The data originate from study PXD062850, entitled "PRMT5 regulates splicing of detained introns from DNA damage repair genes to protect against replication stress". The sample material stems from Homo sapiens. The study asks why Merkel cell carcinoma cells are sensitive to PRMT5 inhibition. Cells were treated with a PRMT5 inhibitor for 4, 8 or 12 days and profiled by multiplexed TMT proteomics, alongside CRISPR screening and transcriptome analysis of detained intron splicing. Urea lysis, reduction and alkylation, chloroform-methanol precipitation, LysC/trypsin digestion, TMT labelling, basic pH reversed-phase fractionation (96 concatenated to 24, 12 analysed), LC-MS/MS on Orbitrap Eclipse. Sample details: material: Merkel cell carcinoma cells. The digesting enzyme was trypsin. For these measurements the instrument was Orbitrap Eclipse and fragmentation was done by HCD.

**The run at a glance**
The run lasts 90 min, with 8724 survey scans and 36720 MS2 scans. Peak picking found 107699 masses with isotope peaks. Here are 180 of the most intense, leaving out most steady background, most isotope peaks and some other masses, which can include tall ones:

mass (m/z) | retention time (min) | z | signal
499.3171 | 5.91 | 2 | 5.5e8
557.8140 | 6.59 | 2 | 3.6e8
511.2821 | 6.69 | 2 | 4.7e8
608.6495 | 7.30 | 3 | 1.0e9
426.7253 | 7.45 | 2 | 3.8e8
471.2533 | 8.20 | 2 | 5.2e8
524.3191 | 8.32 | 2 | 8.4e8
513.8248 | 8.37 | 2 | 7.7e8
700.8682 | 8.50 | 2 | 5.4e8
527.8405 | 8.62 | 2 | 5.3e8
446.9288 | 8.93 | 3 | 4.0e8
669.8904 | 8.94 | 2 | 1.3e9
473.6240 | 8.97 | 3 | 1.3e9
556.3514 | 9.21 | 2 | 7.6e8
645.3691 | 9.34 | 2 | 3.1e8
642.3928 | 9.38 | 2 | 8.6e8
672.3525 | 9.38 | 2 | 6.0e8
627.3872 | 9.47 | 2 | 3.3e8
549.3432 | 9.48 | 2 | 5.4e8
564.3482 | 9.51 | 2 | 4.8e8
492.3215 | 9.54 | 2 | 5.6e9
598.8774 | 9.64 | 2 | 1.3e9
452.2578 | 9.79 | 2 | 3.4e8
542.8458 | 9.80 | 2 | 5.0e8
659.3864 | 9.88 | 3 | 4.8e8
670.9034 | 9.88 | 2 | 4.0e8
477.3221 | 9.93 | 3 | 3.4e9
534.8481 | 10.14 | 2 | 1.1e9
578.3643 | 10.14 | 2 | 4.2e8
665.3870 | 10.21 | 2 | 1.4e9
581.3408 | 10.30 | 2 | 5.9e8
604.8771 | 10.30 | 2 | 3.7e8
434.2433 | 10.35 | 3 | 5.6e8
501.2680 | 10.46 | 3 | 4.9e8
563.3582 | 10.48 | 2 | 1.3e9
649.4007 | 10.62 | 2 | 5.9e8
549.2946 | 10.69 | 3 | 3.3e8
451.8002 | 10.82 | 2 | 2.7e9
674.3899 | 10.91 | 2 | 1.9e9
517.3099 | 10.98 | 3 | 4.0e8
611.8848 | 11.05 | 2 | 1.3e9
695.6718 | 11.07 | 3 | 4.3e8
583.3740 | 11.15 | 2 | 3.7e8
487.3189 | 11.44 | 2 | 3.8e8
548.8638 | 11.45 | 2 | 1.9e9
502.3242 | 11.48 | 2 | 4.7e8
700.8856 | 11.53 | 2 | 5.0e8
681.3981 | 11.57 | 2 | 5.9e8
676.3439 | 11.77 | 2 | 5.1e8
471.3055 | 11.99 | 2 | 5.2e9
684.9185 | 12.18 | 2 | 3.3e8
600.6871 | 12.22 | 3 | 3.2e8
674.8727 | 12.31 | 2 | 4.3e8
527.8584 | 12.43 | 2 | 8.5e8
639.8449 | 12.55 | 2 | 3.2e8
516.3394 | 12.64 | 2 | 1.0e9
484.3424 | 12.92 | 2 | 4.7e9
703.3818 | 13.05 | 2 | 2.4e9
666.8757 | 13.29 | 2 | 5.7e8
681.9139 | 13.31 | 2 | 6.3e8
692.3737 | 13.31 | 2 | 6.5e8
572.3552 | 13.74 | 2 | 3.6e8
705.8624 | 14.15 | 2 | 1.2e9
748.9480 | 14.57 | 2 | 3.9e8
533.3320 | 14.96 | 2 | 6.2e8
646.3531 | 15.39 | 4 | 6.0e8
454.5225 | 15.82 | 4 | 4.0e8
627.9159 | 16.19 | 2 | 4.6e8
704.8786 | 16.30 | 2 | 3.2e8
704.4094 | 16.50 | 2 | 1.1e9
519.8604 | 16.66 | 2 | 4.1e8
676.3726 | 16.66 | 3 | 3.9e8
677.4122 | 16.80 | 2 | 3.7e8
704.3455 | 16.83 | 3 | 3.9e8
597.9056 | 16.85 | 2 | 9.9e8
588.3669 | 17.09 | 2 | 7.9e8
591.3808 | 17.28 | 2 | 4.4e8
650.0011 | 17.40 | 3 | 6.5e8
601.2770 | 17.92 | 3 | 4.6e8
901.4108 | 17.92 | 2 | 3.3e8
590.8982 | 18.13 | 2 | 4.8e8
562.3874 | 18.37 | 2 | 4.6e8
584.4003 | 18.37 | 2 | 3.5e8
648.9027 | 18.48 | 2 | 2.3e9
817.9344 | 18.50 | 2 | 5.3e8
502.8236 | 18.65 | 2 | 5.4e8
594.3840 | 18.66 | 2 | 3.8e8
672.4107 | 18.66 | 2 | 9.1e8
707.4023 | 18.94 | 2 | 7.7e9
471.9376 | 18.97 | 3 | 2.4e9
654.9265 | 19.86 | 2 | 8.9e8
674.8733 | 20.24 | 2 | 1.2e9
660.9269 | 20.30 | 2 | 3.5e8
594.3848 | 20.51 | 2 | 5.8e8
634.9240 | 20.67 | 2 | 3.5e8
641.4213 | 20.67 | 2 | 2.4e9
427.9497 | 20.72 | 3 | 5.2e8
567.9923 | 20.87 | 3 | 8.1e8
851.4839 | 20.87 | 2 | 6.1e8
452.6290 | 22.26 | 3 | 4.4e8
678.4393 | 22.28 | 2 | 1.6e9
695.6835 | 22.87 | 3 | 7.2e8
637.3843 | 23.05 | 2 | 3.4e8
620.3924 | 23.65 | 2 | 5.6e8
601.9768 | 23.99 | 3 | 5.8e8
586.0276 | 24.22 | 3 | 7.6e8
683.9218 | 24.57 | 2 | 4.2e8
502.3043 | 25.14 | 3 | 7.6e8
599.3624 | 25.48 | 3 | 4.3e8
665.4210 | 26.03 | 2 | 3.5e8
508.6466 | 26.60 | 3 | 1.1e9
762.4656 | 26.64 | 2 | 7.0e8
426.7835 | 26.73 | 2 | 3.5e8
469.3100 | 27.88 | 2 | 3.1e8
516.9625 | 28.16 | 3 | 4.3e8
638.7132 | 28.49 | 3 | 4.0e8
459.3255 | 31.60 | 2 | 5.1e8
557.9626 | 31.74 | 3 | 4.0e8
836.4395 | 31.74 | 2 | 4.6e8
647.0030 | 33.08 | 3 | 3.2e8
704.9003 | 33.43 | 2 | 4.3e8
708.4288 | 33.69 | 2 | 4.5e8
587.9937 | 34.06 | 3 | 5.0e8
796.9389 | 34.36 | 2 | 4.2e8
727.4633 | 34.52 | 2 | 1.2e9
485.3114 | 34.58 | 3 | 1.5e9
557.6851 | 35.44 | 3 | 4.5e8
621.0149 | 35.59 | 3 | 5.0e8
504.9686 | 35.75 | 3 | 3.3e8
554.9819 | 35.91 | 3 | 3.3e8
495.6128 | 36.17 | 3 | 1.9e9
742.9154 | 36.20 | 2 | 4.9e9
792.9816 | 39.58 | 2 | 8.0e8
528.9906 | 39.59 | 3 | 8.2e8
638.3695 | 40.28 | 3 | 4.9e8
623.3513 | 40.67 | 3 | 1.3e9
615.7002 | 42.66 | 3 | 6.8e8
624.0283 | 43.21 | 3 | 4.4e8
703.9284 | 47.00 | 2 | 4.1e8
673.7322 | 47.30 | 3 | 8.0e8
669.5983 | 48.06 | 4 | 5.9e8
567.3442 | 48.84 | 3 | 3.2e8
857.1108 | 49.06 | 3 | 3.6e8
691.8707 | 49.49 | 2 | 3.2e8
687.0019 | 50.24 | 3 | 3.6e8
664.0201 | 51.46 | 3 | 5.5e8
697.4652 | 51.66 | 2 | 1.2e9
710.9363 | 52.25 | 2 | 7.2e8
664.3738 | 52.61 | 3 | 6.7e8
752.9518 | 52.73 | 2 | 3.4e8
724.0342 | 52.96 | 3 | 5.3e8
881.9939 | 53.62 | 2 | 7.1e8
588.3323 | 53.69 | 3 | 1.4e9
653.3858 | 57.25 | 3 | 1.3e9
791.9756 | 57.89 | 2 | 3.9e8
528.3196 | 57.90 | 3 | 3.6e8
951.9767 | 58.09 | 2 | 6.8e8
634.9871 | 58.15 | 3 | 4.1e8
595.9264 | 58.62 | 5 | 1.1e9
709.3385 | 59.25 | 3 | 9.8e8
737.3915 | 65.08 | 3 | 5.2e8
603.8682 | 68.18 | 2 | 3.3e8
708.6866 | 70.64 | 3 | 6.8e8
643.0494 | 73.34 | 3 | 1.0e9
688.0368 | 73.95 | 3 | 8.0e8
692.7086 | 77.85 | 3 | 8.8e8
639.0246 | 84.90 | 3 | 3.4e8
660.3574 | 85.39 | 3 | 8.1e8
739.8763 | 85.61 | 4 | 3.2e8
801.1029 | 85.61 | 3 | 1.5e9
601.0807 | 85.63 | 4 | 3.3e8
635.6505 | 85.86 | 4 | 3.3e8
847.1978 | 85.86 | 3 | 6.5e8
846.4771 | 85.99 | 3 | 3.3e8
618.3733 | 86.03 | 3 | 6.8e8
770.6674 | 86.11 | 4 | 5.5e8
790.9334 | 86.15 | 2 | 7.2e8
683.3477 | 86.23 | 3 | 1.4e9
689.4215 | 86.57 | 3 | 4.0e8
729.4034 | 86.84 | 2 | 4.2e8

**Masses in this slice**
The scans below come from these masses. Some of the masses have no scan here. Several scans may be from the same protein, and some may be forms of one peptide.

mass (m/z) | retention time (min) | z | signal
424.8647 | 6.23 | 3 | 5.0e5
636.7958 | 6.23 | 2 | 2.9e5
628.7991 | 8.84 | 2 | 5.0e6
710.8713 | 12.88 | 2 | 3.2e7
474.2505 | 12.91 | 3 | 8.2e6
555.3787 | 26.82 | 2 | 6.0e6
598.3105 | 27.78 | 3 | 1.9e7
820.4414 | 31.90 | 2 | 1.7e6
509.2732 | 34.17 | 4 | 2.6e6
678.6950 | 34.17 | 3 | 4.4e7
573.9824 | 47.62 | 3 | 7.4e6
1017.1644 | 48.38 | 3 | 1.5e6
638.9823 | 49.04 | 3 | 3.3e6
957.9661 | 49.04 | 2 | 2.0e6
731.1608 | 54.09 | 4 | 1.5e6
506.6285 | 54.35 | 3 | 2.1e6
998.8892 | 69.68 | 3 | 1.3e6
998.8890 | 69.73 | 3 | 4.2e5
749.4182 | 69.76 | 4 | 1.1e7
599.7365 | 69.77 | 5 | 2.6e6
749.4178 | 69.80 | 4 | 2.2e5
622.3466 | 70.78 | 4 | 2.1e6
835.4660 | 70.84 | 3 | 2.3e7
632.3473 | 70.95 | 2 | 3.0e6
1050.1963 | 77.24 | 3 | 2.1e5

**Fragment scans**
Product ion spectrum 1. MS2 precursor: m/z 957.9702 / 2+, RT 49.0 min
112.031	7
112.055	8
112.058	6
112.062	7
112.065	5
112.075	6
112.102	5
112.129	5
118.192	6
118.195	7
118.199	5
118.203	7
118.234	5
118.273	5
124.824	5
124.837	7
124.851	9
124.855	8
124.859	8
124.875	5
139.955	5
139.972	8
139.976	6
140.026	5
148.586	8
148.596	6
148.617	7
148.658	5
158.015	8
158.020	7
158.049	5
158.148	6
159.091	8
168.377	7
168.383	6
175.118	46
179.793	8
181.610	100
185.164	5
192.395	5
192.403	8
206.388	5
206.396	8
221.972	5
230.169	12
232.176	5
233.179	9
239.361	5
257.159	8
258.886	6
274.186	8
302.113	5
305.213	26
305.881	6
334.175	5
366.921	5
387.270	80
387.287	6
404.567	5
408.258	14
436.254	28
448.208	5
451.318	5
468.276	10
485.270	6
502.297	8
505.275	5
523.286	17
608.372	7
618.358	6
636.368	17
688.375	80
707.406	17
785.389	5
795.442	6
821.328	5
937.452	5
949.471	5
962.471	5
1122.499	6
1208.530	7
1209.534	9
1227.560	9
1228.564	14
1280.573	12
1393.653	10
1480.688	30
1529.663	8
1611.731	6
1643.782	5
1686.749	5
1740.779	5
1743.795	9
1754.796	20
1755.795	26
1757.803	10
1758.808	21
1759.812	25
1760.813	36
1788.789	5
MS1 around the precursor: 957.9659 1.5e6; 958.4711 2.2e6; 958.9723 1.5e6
Marked peaks:
175.118,y1+
274.186,y2+
387.270,y3+
502.297,y4+
688.375,y5+
1208.530,y10+
436.254,b1+
523.286,b2+
636.368,b3+
707.406,b4+
1227.560,b9+
257.159,y2-NH3+
485.270,y4-NH3+
785.389,y6-H2O+
505.275,b2-H2O+
618.358,b3-H2O+
408.258,a1+
608.372,a3+
159.091,immonium W
305.213,intact tag
1209.534,y10+ 13C
Proposed sequence: (+304.21)-MSLASC(+57.02)GTDWDIVR - confident

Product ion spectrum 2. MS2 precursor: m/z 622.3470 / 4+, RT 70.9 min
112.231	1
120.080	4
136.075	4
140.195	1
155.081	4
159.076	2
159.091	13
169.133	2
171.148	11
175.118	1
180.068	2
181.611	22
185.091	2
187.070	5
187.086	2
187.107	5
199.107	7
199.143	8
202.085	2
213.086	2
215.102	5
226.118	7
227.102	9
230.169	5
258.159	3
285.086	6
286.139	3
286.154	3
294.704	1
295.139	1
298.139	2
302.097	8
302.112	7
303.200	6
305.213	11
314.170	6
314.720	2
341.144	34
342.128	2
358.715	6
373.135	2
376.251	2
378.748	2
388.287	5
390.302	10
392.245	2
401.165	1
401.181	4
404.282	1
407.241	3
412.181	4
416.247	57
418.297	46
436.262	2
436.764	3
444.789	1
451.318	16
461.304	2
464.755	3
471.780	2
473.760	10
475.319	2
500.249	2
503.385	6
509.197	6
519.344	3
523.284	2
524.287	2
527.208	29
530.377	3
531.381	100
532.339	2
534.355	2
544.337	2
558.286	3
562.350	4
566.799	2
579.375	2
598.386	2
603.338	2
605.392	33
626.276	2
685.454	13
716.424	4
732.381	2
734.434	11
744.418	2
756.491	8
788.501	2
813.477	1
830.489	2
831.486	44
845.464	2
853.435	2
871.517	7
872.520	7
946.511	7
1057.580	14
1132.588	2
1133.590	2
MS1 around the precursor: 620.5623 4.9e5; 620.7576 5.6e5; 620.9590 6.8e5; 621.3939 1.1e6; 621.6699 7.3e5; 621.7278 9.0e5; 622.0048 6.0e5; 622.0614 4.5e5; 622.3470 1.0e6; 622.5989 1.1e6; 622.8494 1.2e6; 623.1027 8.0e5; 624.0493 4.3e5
Marked peaks:
451.318,y1+
534.355,y2+
605.392,y3+
303.200,y3++
734.434,y4+
831.486,y5+
416.247,y5++
946.511,y6+
473.760,y6++
1132.588,y7+
566.799,y7++
418.297,b1+
531.381,b2+
685.454,b4+
756.491,b5+
871.517,b6+
1057.580,b8+
716.424,y4-H2O+
358.715,y4-H2O++
813.477,y5-H2O+
407.241,y5-H2O++
464.755,y6-H2O++
558.286,y7-NH3++
390.302,a1+
503.385,a2+
155.081,internal PG
159.076,internal AD-CO
171.148,internal VV-CO
185.091,internal DP-CO
187.070,internal AD
187.107,internal DV-CO
199.107,internal PE-CO
199.143,internal VV
213.086,internal DP
215.102,internal DV
226.118,internal PGA
227.102,internal PE
258.159,internal VW-CO
286.139,internal ADV
286.154,internal VW
298.139,internal PEA
302.097,internal DAD
302.112,internal WD
314.170,internal DVV
341.144,internal PGAD
342.128,internal DPE
373.135,internal ADAD
401.165,internal DADV
401.181,internal VWD
412.181,internal PGADA
500.249,internal VVWD
527.208,internal PGADAD
159.091,immonium W
305.213,intact tag
872.520,b6+ 13C
1133.590,y7+ 13C
Proposed sequence: (+304.21)-IIPGADADVVVWDPEAT(-18.01)K(+304.21) - probable

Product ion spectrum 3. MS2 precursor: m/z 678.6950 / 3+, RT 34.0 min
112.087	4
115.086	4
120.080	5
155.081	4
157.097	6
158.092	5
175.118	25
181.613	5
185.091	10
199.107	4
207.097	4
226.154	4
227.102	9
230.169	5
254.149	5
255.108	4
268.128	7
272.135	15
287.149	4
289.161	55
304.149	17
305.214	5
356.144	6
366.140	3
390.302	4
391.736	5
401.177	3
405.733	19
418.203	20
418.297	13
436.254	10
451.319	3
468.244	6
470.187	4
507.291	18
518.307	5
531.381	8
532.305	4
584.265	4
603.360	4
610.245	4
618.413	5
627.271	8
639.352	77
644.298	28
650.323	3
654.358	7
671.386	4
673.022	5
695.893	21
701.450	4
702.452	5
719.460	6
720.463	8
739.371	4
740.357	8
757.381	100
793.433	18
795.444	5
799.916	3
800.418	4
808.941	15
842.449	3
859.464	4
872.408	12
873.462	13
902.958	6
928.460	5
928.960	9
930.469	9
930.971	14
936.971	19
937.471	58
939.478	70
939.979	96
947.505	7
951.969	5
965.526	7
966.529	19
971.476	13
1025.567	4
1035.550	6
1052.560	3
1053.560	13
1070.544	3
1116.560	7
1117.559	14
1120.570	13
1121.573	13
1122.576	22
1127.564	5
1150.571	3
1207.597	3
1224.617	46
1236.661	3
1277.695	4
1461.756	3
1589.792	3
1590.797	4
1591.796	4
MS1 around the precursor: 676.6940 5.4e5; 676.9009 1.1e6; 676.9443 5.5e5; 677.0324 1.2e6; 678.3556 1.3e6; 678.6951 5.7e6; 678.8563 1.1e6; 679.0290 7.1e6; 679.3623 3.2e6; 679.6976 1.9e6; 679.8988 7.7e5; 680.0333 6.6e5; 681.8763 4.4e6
Marked peaks:
175.118,y1+
289.161,y2+
418.203,y3+
644.298,y5+
757.381,y6+
872.408,y7+
971.476,y8+
1070.544,y9+
1127.564,y10+
1224.617,y11+
799.916,y14++
436.254,b1+
507.291,b2+
654.358,b3+
405.733,b4++
532.305,b7++
1277.695,b9+
639.352,b9++
695.893,b10++
808.941,b12++
873.462,b13++
158.092,y1-NH3+
272.135,y2-NH3+
401.177,y3-NH3+
627.271,y5-NH3+
739.371,y6-H2O+
740.357,y6-NH3+
1207.597,y11-NH3+
793.433,b4-NH3+
947.505,b6-NH3+
673.022,p-NH3+++
155.081,internal PG
157.097,internal GV
199.107,internal PE-CO
227.102,internal PE
254.149,internal PGV
356.144,internal PEE
468.244,internal PGVVD
470.187,internal PEEN
112.087,immonium R-NH3
120.080,immonium F
305.214,intact tag
800.418,y14++ 13C
Proposed sequence: (+304.21)-MAFRPGVVDLPEENR - confident

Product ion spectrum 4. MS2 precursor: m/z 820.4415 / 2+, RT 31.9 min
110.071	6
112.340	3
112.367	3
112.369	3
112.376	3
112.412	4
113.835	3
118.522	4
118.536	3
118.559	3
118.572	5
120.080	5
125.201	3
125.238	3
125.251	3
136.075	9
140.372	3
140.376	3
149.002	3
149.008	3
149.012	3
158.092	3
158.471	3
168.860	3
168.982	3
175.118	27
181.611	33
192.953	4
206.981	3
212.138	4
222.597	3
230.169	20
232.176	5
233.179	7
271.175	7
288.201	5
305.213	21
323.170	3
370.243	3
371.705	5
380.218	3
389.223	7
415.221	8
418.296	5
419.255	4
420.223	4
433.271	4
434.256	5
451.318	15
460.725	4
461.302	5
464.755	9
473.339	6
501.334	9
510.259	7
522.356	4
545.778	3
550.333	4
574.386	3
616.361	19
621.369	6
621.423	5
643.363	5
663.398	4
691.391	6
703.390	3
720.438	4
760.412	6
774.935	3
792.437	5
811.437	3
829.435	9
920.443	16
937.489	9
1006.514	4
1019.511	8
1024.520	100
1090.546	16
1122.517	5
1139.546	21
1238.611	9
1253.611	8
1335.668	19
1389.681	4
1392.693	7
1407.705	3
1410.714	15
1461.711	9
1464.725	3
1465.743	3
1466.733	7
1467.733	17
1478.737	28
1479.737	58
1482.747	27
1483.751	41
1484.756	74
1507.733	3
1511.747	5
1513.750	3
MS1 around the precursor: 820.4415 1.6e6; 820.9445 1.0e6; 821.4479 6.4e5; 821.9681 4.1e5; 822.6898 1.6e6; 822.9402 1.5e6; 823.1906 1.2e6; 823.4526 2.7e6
Marked peaks:
175.118,y1+
288.201,y2+
550.333,y4+
621.369,y5+
720.438,y6+
937.489,y8+
1024.520,y9+
1139.546,y10+
1238.611,y11+
501.334,b2+
616.361,b3+
703.390,b4+
760.412,b5+
920.443,b6+
1019.511,b7+
1090.546,b8+
1253.611,b9+
158.092,y1-NH3+
271.175,y2-NH3+
370.243,y3-NH3+
1006.514,y9-H2O+
1122.517,y10-NH3+
473.339,a2+
811.437,p-H2O++
136.075,immonium Y
305.213,intact tag
Proposed sequence: (+304.21)-PVDSGC(+57.02)VAYVLR - confident

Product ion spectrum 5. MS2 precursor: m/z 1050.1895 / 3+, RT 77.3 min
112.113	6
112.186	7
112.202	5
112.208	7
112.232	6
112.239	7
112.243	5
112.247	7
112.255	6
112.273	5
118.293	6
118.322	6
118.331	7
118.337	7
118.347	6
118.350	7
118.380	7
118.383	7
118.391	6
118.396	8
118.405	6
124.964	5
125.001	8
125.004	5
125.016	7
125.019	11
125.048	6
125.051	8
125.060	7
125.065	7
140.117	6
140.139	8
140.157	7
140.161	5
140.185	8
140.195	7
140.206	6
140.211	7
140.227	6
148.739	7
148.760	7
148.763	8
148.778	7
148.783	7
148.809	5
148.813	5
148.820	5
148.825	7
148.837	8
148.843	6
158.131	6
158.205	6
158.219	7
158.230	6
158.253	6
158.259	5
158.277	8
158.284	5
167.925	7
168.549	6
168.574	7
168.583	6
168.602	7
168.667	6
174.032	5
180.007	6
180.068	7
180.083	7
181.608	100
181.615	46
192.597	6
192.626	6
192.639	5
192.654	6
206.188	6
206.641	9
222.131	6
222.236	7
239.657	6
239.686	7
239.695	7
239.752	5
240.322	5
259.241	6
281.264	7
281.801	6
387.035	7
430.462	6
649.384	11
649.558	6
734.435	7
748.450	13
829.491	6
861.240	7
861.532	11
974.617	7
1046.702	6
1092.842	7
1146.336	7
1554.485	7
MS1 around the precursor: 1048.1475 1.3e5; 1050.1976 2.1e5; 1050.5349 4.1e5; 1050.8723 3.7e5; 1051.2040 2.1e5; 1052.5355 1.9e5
Marked peaks:
649.384,b4+
748.450,b5+
861.532,b6+
974.617,b7+
Proposed sequence: (+304.21)-GTSVVLIC(+57.02)PQDGM(+15.99)EAIPNPFIQQQDA - possible

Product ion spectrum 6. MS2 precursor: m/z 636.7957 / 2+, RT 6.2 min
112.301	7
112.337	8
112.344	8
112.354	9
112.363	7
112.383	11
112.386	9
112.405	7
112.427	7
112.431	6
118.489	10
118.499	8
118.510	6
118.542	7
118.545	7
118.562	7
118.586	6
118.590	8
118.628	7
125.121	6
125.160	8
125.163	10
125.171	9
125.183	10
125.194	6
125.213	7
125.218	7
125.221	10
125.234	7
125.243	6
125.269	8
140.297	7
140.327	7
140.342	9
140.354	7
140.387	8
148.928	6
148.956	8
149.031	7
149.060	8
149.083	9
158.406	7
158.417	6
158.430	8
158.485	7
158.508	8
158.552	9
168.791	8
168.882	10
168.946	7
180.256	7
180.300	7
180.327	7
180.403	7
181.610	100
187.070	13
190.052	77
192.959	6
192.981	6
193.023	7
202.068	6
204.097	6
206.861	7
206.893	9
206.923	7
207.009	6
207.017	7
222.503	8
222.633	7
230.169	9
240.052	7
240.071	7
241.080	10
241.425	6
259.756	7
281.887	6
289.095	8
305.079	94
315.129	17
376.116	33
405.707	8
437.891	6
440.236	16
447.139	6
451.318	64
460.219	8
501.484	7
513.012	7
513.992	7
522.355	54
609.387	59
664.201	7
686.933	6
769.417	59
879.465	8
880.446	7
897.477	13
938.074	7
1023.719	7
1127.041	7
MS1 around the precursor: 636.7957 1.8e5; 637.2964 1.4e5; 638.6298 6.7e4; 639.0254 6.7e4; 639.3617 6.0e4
Marked peaks:
451.318,y1+
522.355,y2+
609.387,y3+
769.417,y4+
897.477,y5+
190.052,b1+
305.079,b2+
376.116,b3+
664.201,b5+
879.465,y5-H2O+
880.446,y5-NH3+
440.236,y5-H2O++
241.080,b2-CH4SO+
315.129,internal DAQ
Proposed sequence: (+42.01)-M(+15.99)DAQC(+57.02)SAK(+304.21) - confident

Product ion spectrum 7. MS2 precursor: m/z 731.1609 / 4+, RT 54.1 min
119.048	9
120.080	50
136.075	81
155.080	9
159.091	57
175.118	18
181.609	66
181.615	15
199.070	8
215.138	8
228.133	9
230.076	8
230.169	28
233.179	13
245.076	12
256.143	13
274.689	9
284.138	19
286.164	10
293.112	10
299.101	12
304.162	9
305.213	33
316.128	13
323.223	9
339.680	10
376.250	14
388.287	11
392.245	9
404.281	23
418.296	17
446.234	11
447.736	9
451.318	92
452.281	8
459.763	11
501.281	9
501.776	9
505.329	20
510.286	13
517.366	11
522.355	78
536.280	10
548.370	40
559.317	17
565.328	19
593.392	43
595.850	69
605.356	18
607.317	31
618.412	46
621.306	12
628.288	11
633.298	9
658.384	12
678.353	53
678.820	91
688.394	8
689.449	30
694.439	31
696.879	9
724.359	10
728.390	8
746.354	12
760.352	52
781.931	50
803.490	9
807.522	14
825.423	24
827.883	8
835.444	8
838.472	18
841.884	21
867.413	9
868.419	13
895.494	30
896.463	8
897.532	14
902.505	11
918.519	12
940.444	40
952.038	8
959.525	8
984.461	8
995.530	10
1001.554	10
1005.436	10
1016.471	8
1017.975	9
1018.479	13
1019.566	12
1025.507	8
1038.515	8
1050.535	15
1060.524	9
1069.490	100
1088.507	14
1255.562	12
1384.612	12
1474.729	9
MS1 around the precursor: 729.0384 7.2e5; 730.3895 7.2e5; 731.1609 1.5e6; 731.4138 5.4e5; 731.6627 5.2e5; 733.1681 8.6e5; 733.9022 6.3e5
Marked peaks:
451.318,y1+
897.532,y5+
595.850,y7++
696.879,y9++
781.931,y11++
838.472,y12++
559.317,y12+++
895.494,y13++
952.038,y14++
392.245,b1+
505.329,b2+
618.412,b3+
689.449,b4+
803.490,b5+
918.519,b6+
1019.566,b7+
1001.554,b7-H2O+
120.080,immonium F
305.213,intact tag
Proposed sequence: (+304.21)-SLLANDTLNIVASDHRPFTTK(+304.21) - confident

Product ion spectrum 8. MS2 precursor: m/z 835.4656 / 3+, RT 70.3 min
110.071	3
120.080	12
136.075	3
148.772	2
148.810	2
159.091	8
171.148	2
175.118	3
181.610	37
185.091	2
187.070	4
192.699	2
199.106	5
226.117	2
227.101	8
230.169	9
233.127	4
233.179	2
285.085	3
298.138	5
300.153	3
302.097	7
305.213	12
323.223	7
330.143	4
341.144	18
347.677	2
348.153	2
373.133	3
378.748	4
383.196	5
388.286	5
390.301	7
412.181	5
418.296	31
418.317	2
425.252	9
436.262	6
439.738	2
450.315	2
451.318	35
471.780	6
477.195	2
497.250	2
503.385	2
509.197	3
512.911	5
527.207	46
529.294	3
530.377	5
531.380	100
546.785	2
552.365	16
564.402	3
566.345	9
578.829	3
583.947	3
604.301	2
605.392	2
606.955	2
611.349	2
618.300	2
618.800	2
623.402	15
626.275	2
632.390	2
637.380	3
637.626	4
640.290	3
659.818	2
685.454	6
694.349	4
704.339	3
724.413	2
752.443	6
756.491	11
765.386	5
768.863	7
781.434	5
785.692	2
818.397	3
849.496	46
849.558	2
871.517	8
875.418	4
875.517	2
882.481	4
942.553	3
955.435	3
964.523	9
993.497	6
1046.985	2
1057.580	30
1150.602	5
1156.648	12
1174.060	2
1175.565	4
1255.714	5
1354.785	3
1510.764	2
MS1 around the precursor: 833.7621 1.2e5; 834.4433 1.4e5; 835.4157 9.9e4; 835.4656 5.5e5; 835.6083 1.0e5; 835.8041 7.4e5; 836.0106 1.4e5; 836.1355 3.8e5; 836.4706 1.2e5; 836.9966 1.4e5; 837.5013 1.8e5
Against scan 2, this peptide measures about 18.02 Da heavier. Recurring here: that scan's b1+, b2+, b4+, b5+, b6+, b8+ and y1+. Shifted by that mass, divided by the ion's charge: that scan's y2+ to 552.365, y3+ to 623.402, y4+ to 752.443, y5+ to 849.496, y5++ to 425.252.
Marked peaks:
451.318,y1+
552.365,y2+
623.402,y3+
752.443,y4+
849.496,y5+
425.252,y5++
964.523,y6+
1150.602,y7+
724.413,y10++
418.296,b1+
531.380,b2+
685.454,b4+
756.491,b5+
871.517,b6+
942.553,b7+
1057.580,b8+
1156.648,b9+
1255.714,b10+
1354.785,b11+
605.392,y3-H2O+
390.301,a1+
503.385,a2+
187.070,internal AD
199.106,internal PE-CO
226.117,internal PGA
227.101,internal PE
298.138,internal PEA
302.097,internal DAD
341.144,internal PGAD
373.133,internal ADAD
412.181,internal PGADA
527.207,internal PGADAD
159.091,immonium W
305.213,intact tag
Proposed sequence: (+304.21)-IIPGADADVVVWDPEATK(+304.21) - confident

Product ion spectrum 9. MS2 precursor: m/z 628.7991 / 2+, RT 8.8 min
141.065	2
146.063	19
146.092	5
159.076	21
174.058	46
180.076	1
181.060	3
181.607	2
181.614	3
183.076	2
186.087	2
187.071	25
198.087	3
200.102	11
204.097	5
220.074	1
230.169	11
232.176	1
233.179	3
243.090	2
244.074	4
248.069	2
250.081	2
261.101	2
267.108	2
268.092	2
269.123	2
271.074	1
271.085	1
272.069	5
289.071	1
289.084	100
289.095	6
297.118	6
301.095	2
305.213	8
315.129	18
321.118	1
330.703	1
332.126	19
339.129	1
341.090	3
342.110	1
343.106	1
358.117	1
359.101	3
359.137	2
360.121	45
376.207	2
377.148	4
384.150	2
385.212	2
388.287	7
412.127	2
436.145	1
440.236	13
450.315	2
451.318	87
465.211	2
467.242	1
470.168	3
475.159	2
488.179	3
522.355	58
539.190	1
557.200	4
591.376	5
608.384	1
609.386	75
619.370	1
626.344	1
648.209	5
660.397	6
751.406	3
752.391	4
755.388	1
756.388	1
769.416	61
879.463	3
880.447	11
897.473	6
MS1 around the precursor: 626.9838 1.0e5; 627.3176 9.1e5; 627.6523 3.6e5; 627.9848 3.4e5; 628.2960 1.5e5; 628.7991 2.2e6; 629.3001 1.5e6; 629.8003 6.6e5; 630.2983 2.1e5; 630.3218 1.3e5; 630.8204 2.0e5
Against scan 6, the neutral mass is about 15.99 Da lighter. Shared peaks include that scan's y1+, y2+, y3+, y4+ and y5+. Moved by the same mass: that scan's b1+ to 174.058, b2+ to 289.084, b3+ to 360.121, b5+ to 648.209.
Marked peaks:
451.318,y1+
522.355,y2+
609.386,y3+
769.416,y4+
385.212,y4++
897.473,y5+
174.058,b1+
289.084,b2+
360.121,b3+
488.179,b4+
648.209,b5+
591.376,y3-H2O+
751.406,y4-H2O+
752.391,y4-NH3+
376.207,y4-H2O++
879.463,y5-H2O+
880.447,y5-NH3+
440.236,y5-H2O++
271.074,b2-H2O+
342.110,b3-H2O+
470.168,b4-H2O+
146.063,a1+
332.126,a3+
141.065,internal SA-H2O
159.076,internal SA
187.071,internal DA
200.102,internal AQ
220.074,internal C(+57.02)S-CO
248.069,internal C(+57.02)S
261.101,internal QC(+57.02)-CO
289.095,internal QC(+57.02)
315.129,internal DAQ
475.159,internal DAQC(+57.02)
305.213,intact tag
Proposed sequence: (+42.01)-MDAQC(+57.02)SAK(+304.21) - confident

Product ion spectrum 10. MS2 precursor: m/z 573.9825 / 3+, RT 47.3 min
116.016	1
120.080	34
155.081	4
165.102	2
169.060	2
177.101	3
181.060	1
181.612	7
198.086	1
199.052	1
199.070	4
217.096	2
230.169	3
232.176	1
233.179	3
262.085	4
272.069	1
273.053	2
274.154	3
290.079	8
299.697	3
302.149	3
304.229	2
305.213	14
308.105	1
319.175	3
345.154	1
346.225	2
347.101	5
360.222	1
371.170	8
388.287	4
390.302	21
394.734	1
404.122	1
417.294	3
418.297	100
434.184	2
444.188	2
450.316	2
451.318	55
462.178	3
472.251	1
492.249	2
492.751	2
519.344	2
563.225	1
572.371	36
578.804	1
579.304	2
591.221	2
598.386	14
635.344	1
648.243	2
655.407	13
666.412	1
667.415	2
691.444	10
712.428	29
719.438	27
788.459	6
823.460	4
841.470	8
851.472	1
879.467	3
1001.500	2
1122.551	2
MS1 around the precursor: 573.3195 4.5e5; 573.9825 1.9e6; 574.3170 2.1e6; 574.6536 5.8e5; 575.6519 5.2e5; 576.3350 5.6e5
Marked peaks:
451.318,y1+
598.386,y2+
299.697,y2++
655.407,y3+
712.428,y4+
841.470,y5+
1001.500,y6+
418.297,b1+
572.371,b3+
719.438,b4+
879.467,b5+
1122.551,b8+
823.460,y5-H2O+
492.249,y6-H2O++
390.302,a1+
691.444,a4+
851.472,a5+
155.081,internal PG
262.085,internal C(+57.02)E-CO
272.069,internal C(+57.02)E-H2O
290.079,internal C(+57.02)E
302.149,internal PGF
308.105,internal FC(+57.02)
347.101,internal C(+57.02)EG
404.122,internal C(+57.02)EGG
462.178,internal PGFC(+57.02)
591.221,internal PGFC(+57.02)E
648.243,internal PGFC(+57.02)EG
120.080,immonium F
305.213,intact tag
492.751,y6-H2O++ 13C
Proposed sequence: (+304.21)-IPGFC(+57.02)EGGFK(+304.21) - confident

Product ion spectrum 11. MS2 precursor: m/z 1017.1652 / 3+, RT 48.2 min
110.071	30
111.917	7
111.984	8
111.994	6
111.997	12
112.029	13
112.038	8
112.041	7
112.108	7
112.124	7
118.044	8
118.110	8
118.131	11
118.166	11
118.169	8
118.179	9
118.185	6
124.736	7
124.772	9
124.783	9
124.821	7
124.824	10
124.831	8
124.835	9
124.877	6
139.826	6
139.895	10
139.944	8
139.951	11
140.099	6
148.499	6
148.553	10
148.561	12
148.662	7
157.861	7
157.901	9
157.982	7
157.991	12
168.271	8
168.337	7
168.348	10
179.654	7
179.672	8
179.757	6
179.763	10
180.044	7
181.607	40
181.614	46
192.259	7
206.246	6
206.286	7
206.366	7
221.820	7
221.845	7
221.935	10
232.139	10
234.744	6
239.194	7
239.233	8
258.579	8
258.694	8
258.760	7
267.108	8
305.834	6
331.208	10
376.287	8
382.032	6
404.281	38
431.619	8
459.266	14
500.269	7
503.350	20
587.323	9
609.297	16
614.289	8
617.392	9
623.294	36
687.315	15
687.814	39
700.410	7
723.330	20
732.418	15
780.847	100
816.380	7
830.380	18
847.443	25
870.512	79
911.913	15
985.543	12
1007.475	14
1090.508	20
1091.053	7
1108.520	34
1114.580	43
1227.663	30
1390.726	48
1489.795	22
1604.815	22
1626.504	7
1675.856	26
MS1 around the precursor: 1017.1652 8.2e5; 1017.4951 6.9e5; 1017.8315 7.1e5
Marked peaks:
232.139,y2+
331.208,y3+
459.266,y4+
587.323,y5+
700.410,y6+
870.512,y8+
985.543,y9+
1114.580,y10+
1227.663,y11+
1390.726,y12+
1489.795,y13+
1604.815,y14+
1675.856,y15+
404.281,b1+
503.350,b2+
617.392,b3+
732.418,b4+
847.443,b5+
1007.475,b6+
1108.520,b7+
623.294,b8++
687.814,b9++
723.330,b10++
780.847,b11++
830.380,b12++
911.913,b13++
614.289,b8-H2O++
376.287,a1+
267.108,internal HE
110.071,immonium H
Proposed sequence: (+304.21)-VVNDDC(+57.02)THEADVYIEN(+0.98)GIIQQVGR - confident

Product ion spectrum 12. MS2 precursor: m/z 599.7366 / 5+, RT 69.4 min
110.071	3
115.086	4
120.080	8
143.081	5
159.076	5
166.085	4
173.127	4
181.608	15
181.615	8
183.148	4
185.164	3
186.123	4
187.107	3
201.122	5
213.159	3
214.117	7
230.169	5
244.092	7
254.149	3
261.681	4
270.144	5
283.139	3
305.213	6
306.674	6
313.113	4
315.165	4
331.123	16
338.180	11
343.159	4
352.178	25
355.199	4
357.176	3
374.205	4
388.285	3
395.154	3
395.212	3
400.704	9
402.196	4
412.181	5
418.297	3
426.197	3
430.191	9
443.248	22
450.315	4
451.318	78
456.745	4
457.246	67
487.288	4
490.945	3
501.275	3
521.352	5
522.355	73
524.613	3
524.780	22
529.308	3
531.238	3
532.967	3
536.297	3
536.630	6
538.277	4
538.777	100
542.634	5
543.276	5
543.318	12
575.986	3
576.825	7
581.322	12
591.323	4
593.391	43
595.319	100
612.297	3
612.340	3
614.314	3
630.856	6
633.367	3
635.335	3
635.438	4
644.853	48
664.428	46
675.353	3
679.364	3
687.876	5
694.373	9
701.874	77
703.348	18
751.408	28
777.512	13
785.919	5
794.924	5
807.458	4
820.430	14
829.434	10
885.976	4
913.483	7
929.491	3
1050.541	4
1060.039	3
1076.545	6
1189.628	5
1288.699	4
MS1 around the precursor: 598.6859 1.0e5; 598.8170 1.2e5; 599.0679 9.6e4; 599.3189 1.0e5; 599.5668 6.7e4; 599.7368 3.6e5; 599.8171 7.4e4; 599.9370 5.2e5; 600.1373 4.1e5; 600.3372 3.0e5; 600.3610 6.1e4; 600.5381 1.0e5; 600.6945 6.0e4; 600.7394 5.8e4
Marked peaks:
451.318,y1+
522.355,y2+
261.681,y2++
593.391,y3+
664.428,y4+
777.512,y5+
543.318,b2+
703.348,b3+
352.178,b3++
400.704,b4++
913.483,b5+
457.246,b5++
1076.545,b6+
538.777,b6++
1189.628,b7+
595.319,b7++
1288.699,b8+
644.853,b8++
701.874,b9++
751.408,b10++
794.924,b11++
1060.039,b17++
785.919,b11-H2O++
829.434,b12-H2O++
885.976,b13-H2O++
929.491,b14-H2O++
675.353,a3+
115.086,internal AA-CO
143.081,internal AA
159.076,internal SA
173.127,internal SI-CO
185.164,internal LV-CO
186.123,internal VN-CO
187.107,internal VS
201.122,internal SI
213.159,internal LV
214.117,internal VN
244.092,internal AGD
331.123,internal SAGD
343.159,internal AGDV
374.205,internal PIY
487.288,internal PIYL
110.071,immonium H
305.213,intact tag
Proposed sequence: (+304.21)-THC(+57.02)PIYLVNVSSISAGDVIAAAK(+304.21) - confident

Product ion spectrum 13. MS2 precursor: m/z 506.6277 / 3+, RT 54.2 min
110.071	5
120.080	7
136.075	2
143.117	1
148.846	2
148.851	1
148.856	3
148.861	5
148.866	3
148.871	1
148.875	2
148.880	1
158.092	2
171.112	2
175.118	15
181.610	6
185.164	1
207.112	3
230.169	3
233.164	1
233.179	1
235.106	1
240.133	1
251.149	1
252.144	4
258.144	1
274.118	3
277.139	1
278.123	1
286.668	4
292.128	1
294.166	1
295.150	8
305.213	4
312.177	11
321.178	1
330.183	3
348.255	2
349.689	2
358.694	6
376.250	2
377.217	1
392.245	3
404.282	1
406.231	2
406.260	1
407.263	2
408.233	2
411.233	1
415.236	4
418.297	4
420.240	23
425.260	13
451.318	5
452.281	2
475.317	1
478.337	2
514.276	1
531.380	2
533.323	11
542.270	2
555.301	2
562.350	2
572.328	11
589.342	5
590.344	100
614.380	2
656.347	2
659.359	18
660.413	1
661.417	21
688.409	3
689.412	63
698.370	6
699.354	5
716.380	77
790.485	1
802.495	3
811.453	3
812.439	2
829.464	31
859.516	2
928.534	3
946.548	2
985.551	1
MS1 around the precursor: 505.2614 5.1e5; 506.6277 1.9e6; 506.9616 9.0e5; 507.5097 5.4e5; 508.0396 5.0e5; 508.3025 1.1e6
Marked peaks:
175.118,y1+
312.177,y2+
425.260,y3+
572.328,y4+
286.668,y4++
659.359,y5+
330.183,y5++
716.380,y6+
358.694,y6++
829.464,y7+
415.236,y7++
928.534,y8+
985.551,y9+
420.240,b1+
533.323,b2+
590.344,b3+
689.412,b4+
802.495,b5+
859.516,b6+
946.548,b7+
158.092,y1-NH3+
294.166,y2-H2O+
295.150,y2-NH3+
408.233,y3-NH3+
555.301,y4-NH3+
321.178,y5-H2O++
698.370,y6-H2O+
699.354,y6-NH3+
349.689,y6-H2O++
811.453,y7-H2O+
812.439,y7-NH3+
406.231,y7-H2O++
392.245,a1+
562.350,a3+
661.417,a4+
143.117,internal LG-CO
171.112,internal LG
207.112,internal SF-CO
235.106,internal SF
240.133,internal LGS-H2O
251.149,internal IH
258.144,internal LGS
274.118,internal GSF-H2O
292.128,internal GSF
110.071,immonium H
120.080,immonium F
305.213,intact tag
Proposed sequence: (+304.21)-DLGVLGSFIHR - confident

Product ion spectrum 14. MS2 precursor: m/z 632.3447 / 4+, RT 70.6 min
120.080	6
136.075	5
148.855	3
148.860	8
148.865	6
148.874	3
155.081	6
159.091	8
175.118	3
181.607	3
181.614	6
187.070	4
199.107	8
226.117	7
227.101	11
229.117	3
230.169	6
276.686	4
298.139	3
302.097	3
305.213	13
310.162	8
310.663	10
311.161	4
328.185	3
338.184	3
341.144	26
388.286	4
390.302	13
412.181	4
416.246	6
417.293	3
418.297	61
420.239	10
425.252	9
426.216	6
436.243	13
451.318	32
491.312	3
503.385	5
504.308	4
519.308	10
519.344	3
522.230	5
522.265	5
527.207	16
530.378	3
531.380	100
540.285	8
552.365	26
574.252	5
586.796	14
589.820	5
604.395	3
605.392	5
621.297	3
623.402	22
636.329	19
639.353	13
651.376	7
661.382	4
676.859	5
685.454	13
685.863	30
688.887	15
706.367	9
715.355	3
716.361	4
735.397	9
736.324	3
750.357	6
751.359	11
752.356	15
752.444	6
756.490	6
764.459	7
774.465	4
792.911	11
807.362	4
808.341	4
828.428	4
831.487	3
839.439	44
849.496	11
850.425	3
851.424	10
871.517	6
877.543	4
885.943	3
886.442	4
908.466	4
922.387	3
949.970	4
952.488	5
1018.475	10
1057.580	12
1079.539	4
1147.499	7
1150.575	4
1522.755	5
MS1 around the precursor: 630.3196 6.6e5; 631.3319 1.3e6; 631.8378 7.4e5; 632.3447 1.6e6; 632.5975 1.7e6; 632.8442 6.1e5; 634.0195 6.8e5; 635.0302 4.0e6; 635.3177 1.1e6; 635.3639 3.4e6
Against scan 8, the neutral mass is about 21.97 Da heavier. Shared peaks include that scan's b6+, b8+, y1+, y2+, y3+, y4+, y5+ and y5++. Shifted by that mass, divided by the ion's charge: that scan's y10++ to 735.397.
Marked peaks:
451.318,y1+
552.365,y2+
276.686,y2++
623.402,y3+
752.444,y4+
849.496,y5+
425.252,y5++
586.796,y7++
636.329,y8++
685.863,y9++
735.397,y10++
792.911,y11++
828.428,y12++
885.943,y13++
949.970,y15++
418.297,b1+
531.380,b2+
685.454,b4+
756.490,b5+
871.517,b6+
1057.580,b8+
605.392,y3-H2O+
831.487,y5-H2O+
416.246,y5-H2O++
676.859,y9-H2O++
390.302,a1+
503.385,a2+
155.081,internal PG
187.070,internal AD
199.107,internal PE-CO
226.117,internal PGA
227.101,internal PE
298.139,internal PEA
302.097,internal DAD
341.144,internal PGAD
412.181,internal PGADA
522.230,internal VVWD(+21.98)
527.207,internal PGADAD
159.091,immonium W
305.213,intact tag
886.442,y13++ 13C
Proposed sequence: (+304.21)-IIPGADADVVVWDPEATK(+304.21) with a sodium ion in place of a proton (+21.982 Da); the site is not settled - probable

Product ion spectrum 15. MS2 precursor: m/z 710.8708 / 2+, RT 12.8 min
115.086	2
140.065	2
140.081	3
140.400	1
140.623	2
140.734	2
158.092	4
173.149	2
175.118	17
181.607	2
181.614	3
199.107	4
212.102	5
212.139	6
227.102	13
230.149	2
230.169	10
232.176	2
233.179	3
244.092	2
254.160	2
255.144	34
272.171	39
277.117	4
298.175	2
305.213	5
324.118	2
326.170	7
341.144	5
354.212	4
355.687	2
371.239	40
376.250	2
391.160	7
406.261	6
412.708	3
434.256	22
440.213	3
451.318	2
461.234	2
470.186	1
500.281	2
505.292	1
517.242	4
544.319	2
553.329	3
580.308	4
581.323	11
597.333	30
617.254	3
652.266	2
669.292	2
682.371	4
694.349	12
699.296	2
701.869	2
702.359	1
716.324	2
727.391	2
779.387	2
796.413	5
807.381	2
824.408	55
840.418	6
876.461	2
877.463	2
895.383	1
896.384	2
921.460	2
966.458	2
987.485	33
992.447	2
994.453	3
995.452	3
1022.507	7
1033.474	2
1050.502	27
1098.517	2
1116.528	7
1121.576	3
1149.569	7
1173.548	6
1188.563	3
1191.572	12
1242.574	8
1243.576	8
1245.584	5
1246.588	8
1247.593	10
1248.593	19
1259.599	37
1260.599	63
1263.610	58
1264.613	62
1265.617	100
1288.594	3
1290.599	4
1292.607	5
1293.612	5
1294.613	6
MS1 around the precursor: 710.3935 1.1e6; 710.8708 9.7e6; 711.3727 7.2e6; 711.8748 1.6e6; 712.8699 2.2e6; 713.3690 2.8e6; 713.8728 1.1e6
Marked peaks:
175.118,y1+
272.171,y2+
371.239,y3+
500.281,y4+
597.333,y5+
840.418,y7+
987.485,y8+
434.256,b1+
581.323,b2+
824.408,b4+
921.460,b5+
1050.502,b6+
1149.569,b7+
158.092,y1-NH3+
254.160,y2-H2O+
255.144,y2-NH3+
354.212,y3-NH3+
580.308,y5-NH3+
694.349,y6-NH3+
807.381,b4-NH3+
1033.474,b6-NH3+
406.261,a1+
553.329,a2+
682.371,a3+
796.413,a4+
1022.507,a6+
1121.576,a7+
701.869,p-H2O++
702.359,p-NH3++
326.170,internal PEV
341.144,internal ENP
391.160,internal FEN
440.213,internal NPEV
470.186,internal ENPE
305.213,intact tag
Proposed sequence: (+304.21)-EFENPEVPR - confident

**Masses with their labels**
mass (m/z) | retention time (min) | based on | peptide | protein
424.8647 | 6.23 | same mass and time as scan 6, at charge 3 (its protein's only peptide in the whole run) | (+42.01)-M(+15.99)DAQC(+57.02)SAK(+304.21) | PCYT1A (rests on one peptide)
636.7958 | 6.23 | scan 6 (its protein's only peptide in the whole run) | (+42.01)-M(+15.99)DAQC(+57.02)SAK(+304.21) | PCYT1A (rests on one peptide)
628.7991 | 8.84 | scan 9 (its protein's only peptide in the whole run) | (+42.01)-MDAQC(+57.02)SAK(+304.21) | PCYT1A (rests on one peptide)
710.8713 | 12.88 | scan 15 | (+304.21)-EFENPEVPR | RAD21
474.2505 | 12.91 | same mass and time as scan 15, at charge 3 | (+304.21)-EFENPEVPR | RAD21
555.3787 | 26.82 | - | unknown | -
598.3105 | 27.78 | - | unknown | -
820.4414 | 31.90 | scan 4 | (+304.21)-PVDSGC(+57.02)VAYVLR | ATP13A1
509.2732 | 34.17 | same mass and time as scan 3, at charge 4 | (+304.21)-MAFRPGVVDLPEENR | RAD21
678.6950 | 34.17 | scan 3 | (+304.21)-MAFRPGVVDLPEENR | RAD21
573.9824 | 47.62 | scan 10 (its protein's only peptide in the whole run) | (+304.21)-IPGFC(+57.02)EGGFK(+304.21) | SERINC3 (rests on one peptide)
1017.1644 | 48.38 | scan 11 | (+304.21)-VVNDDC(+57.02)THEADVYIEN(+0.98)GIIQQVGR | DPYSL5
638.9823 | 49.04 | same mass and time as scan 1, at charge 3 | (+304.21)-MSLASC(+57.02)GTDWDIVR | DHX38
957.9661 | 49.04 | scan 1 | (+304.21)-MSLASC(+57.02)GTDWDIVR | DHX38
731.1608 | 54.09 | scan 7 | (+304.21)-SLLANDTLNIVASDHRPFTTK(+304.21) | DPYSL5
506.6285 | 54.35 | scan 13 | (+304.21)-DLGVLGSFIHR | VPS33A
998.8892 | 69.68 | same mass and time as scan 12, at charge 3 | (+304.21)-THC(+57.02)PIYLVNVSSISAGDVIAAAK(+304.21) | DPYSL5
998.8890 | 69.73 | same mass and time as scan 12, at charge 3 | (+304.21)-THC(+57.02)PIYLVNVSSISAGDVIAAAK(+304.21) | DPYSL5
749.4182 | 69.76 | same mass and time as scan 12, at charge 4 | (+304.21)-THC(+57.02)PIYLVNVSSISAGDVIAAAK(+304.21) | DPYSL5
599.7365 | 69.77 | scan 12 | (+304.21)-THC(+57.02)PIYLVNVSSISAGDVIAAAK(+304.21) | DPYSL5
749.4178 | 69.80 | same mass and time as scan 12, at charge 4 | (+304.21)-THC(+57.02)PIYLVNVSSISAGDVIAAAK(+304.21) | DPYSL5
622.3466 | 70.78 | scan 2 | (+304.21)-IIPGADADVVVWDPEAT(-18.01)K(+304.21) | DPYSL5
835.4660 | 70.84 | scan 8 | (+304.21)-IIPGADADVVVWDPEATK(+304.21) | DPYSL5
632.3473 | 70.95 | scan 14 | (+304.21)-IIPGADADVVVWDPEATK(+304.21) with a sodium ion in place of a proton (+21.982 Da) (unlocalised) | DPYSL5
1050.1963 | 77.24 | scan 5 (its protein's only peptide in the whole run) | (+304.21)-GTSVVLIC(+57.02)PQDGM(+15.99)EAIPNPFIQQQDA (only a guess) | LSM7, if the peptide is right (rests on one peptide)

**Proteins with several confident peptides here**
- Scans 2, 7, 8, 11, 12 and 14: 4 peptides of Dihydropyrimidinase-related protein 5 (DPYSL5, Q9BPU6). These scans cover residues 17-40, 239-261, 312-332 and 394-411 of its 564 residues.
- Scans 3 and 15: 2 peptides of Double-strand-break repair protein rad21 homolog (RAD21, O60216). These scans cover residues 87-101 and 419-427 of its 631 residues.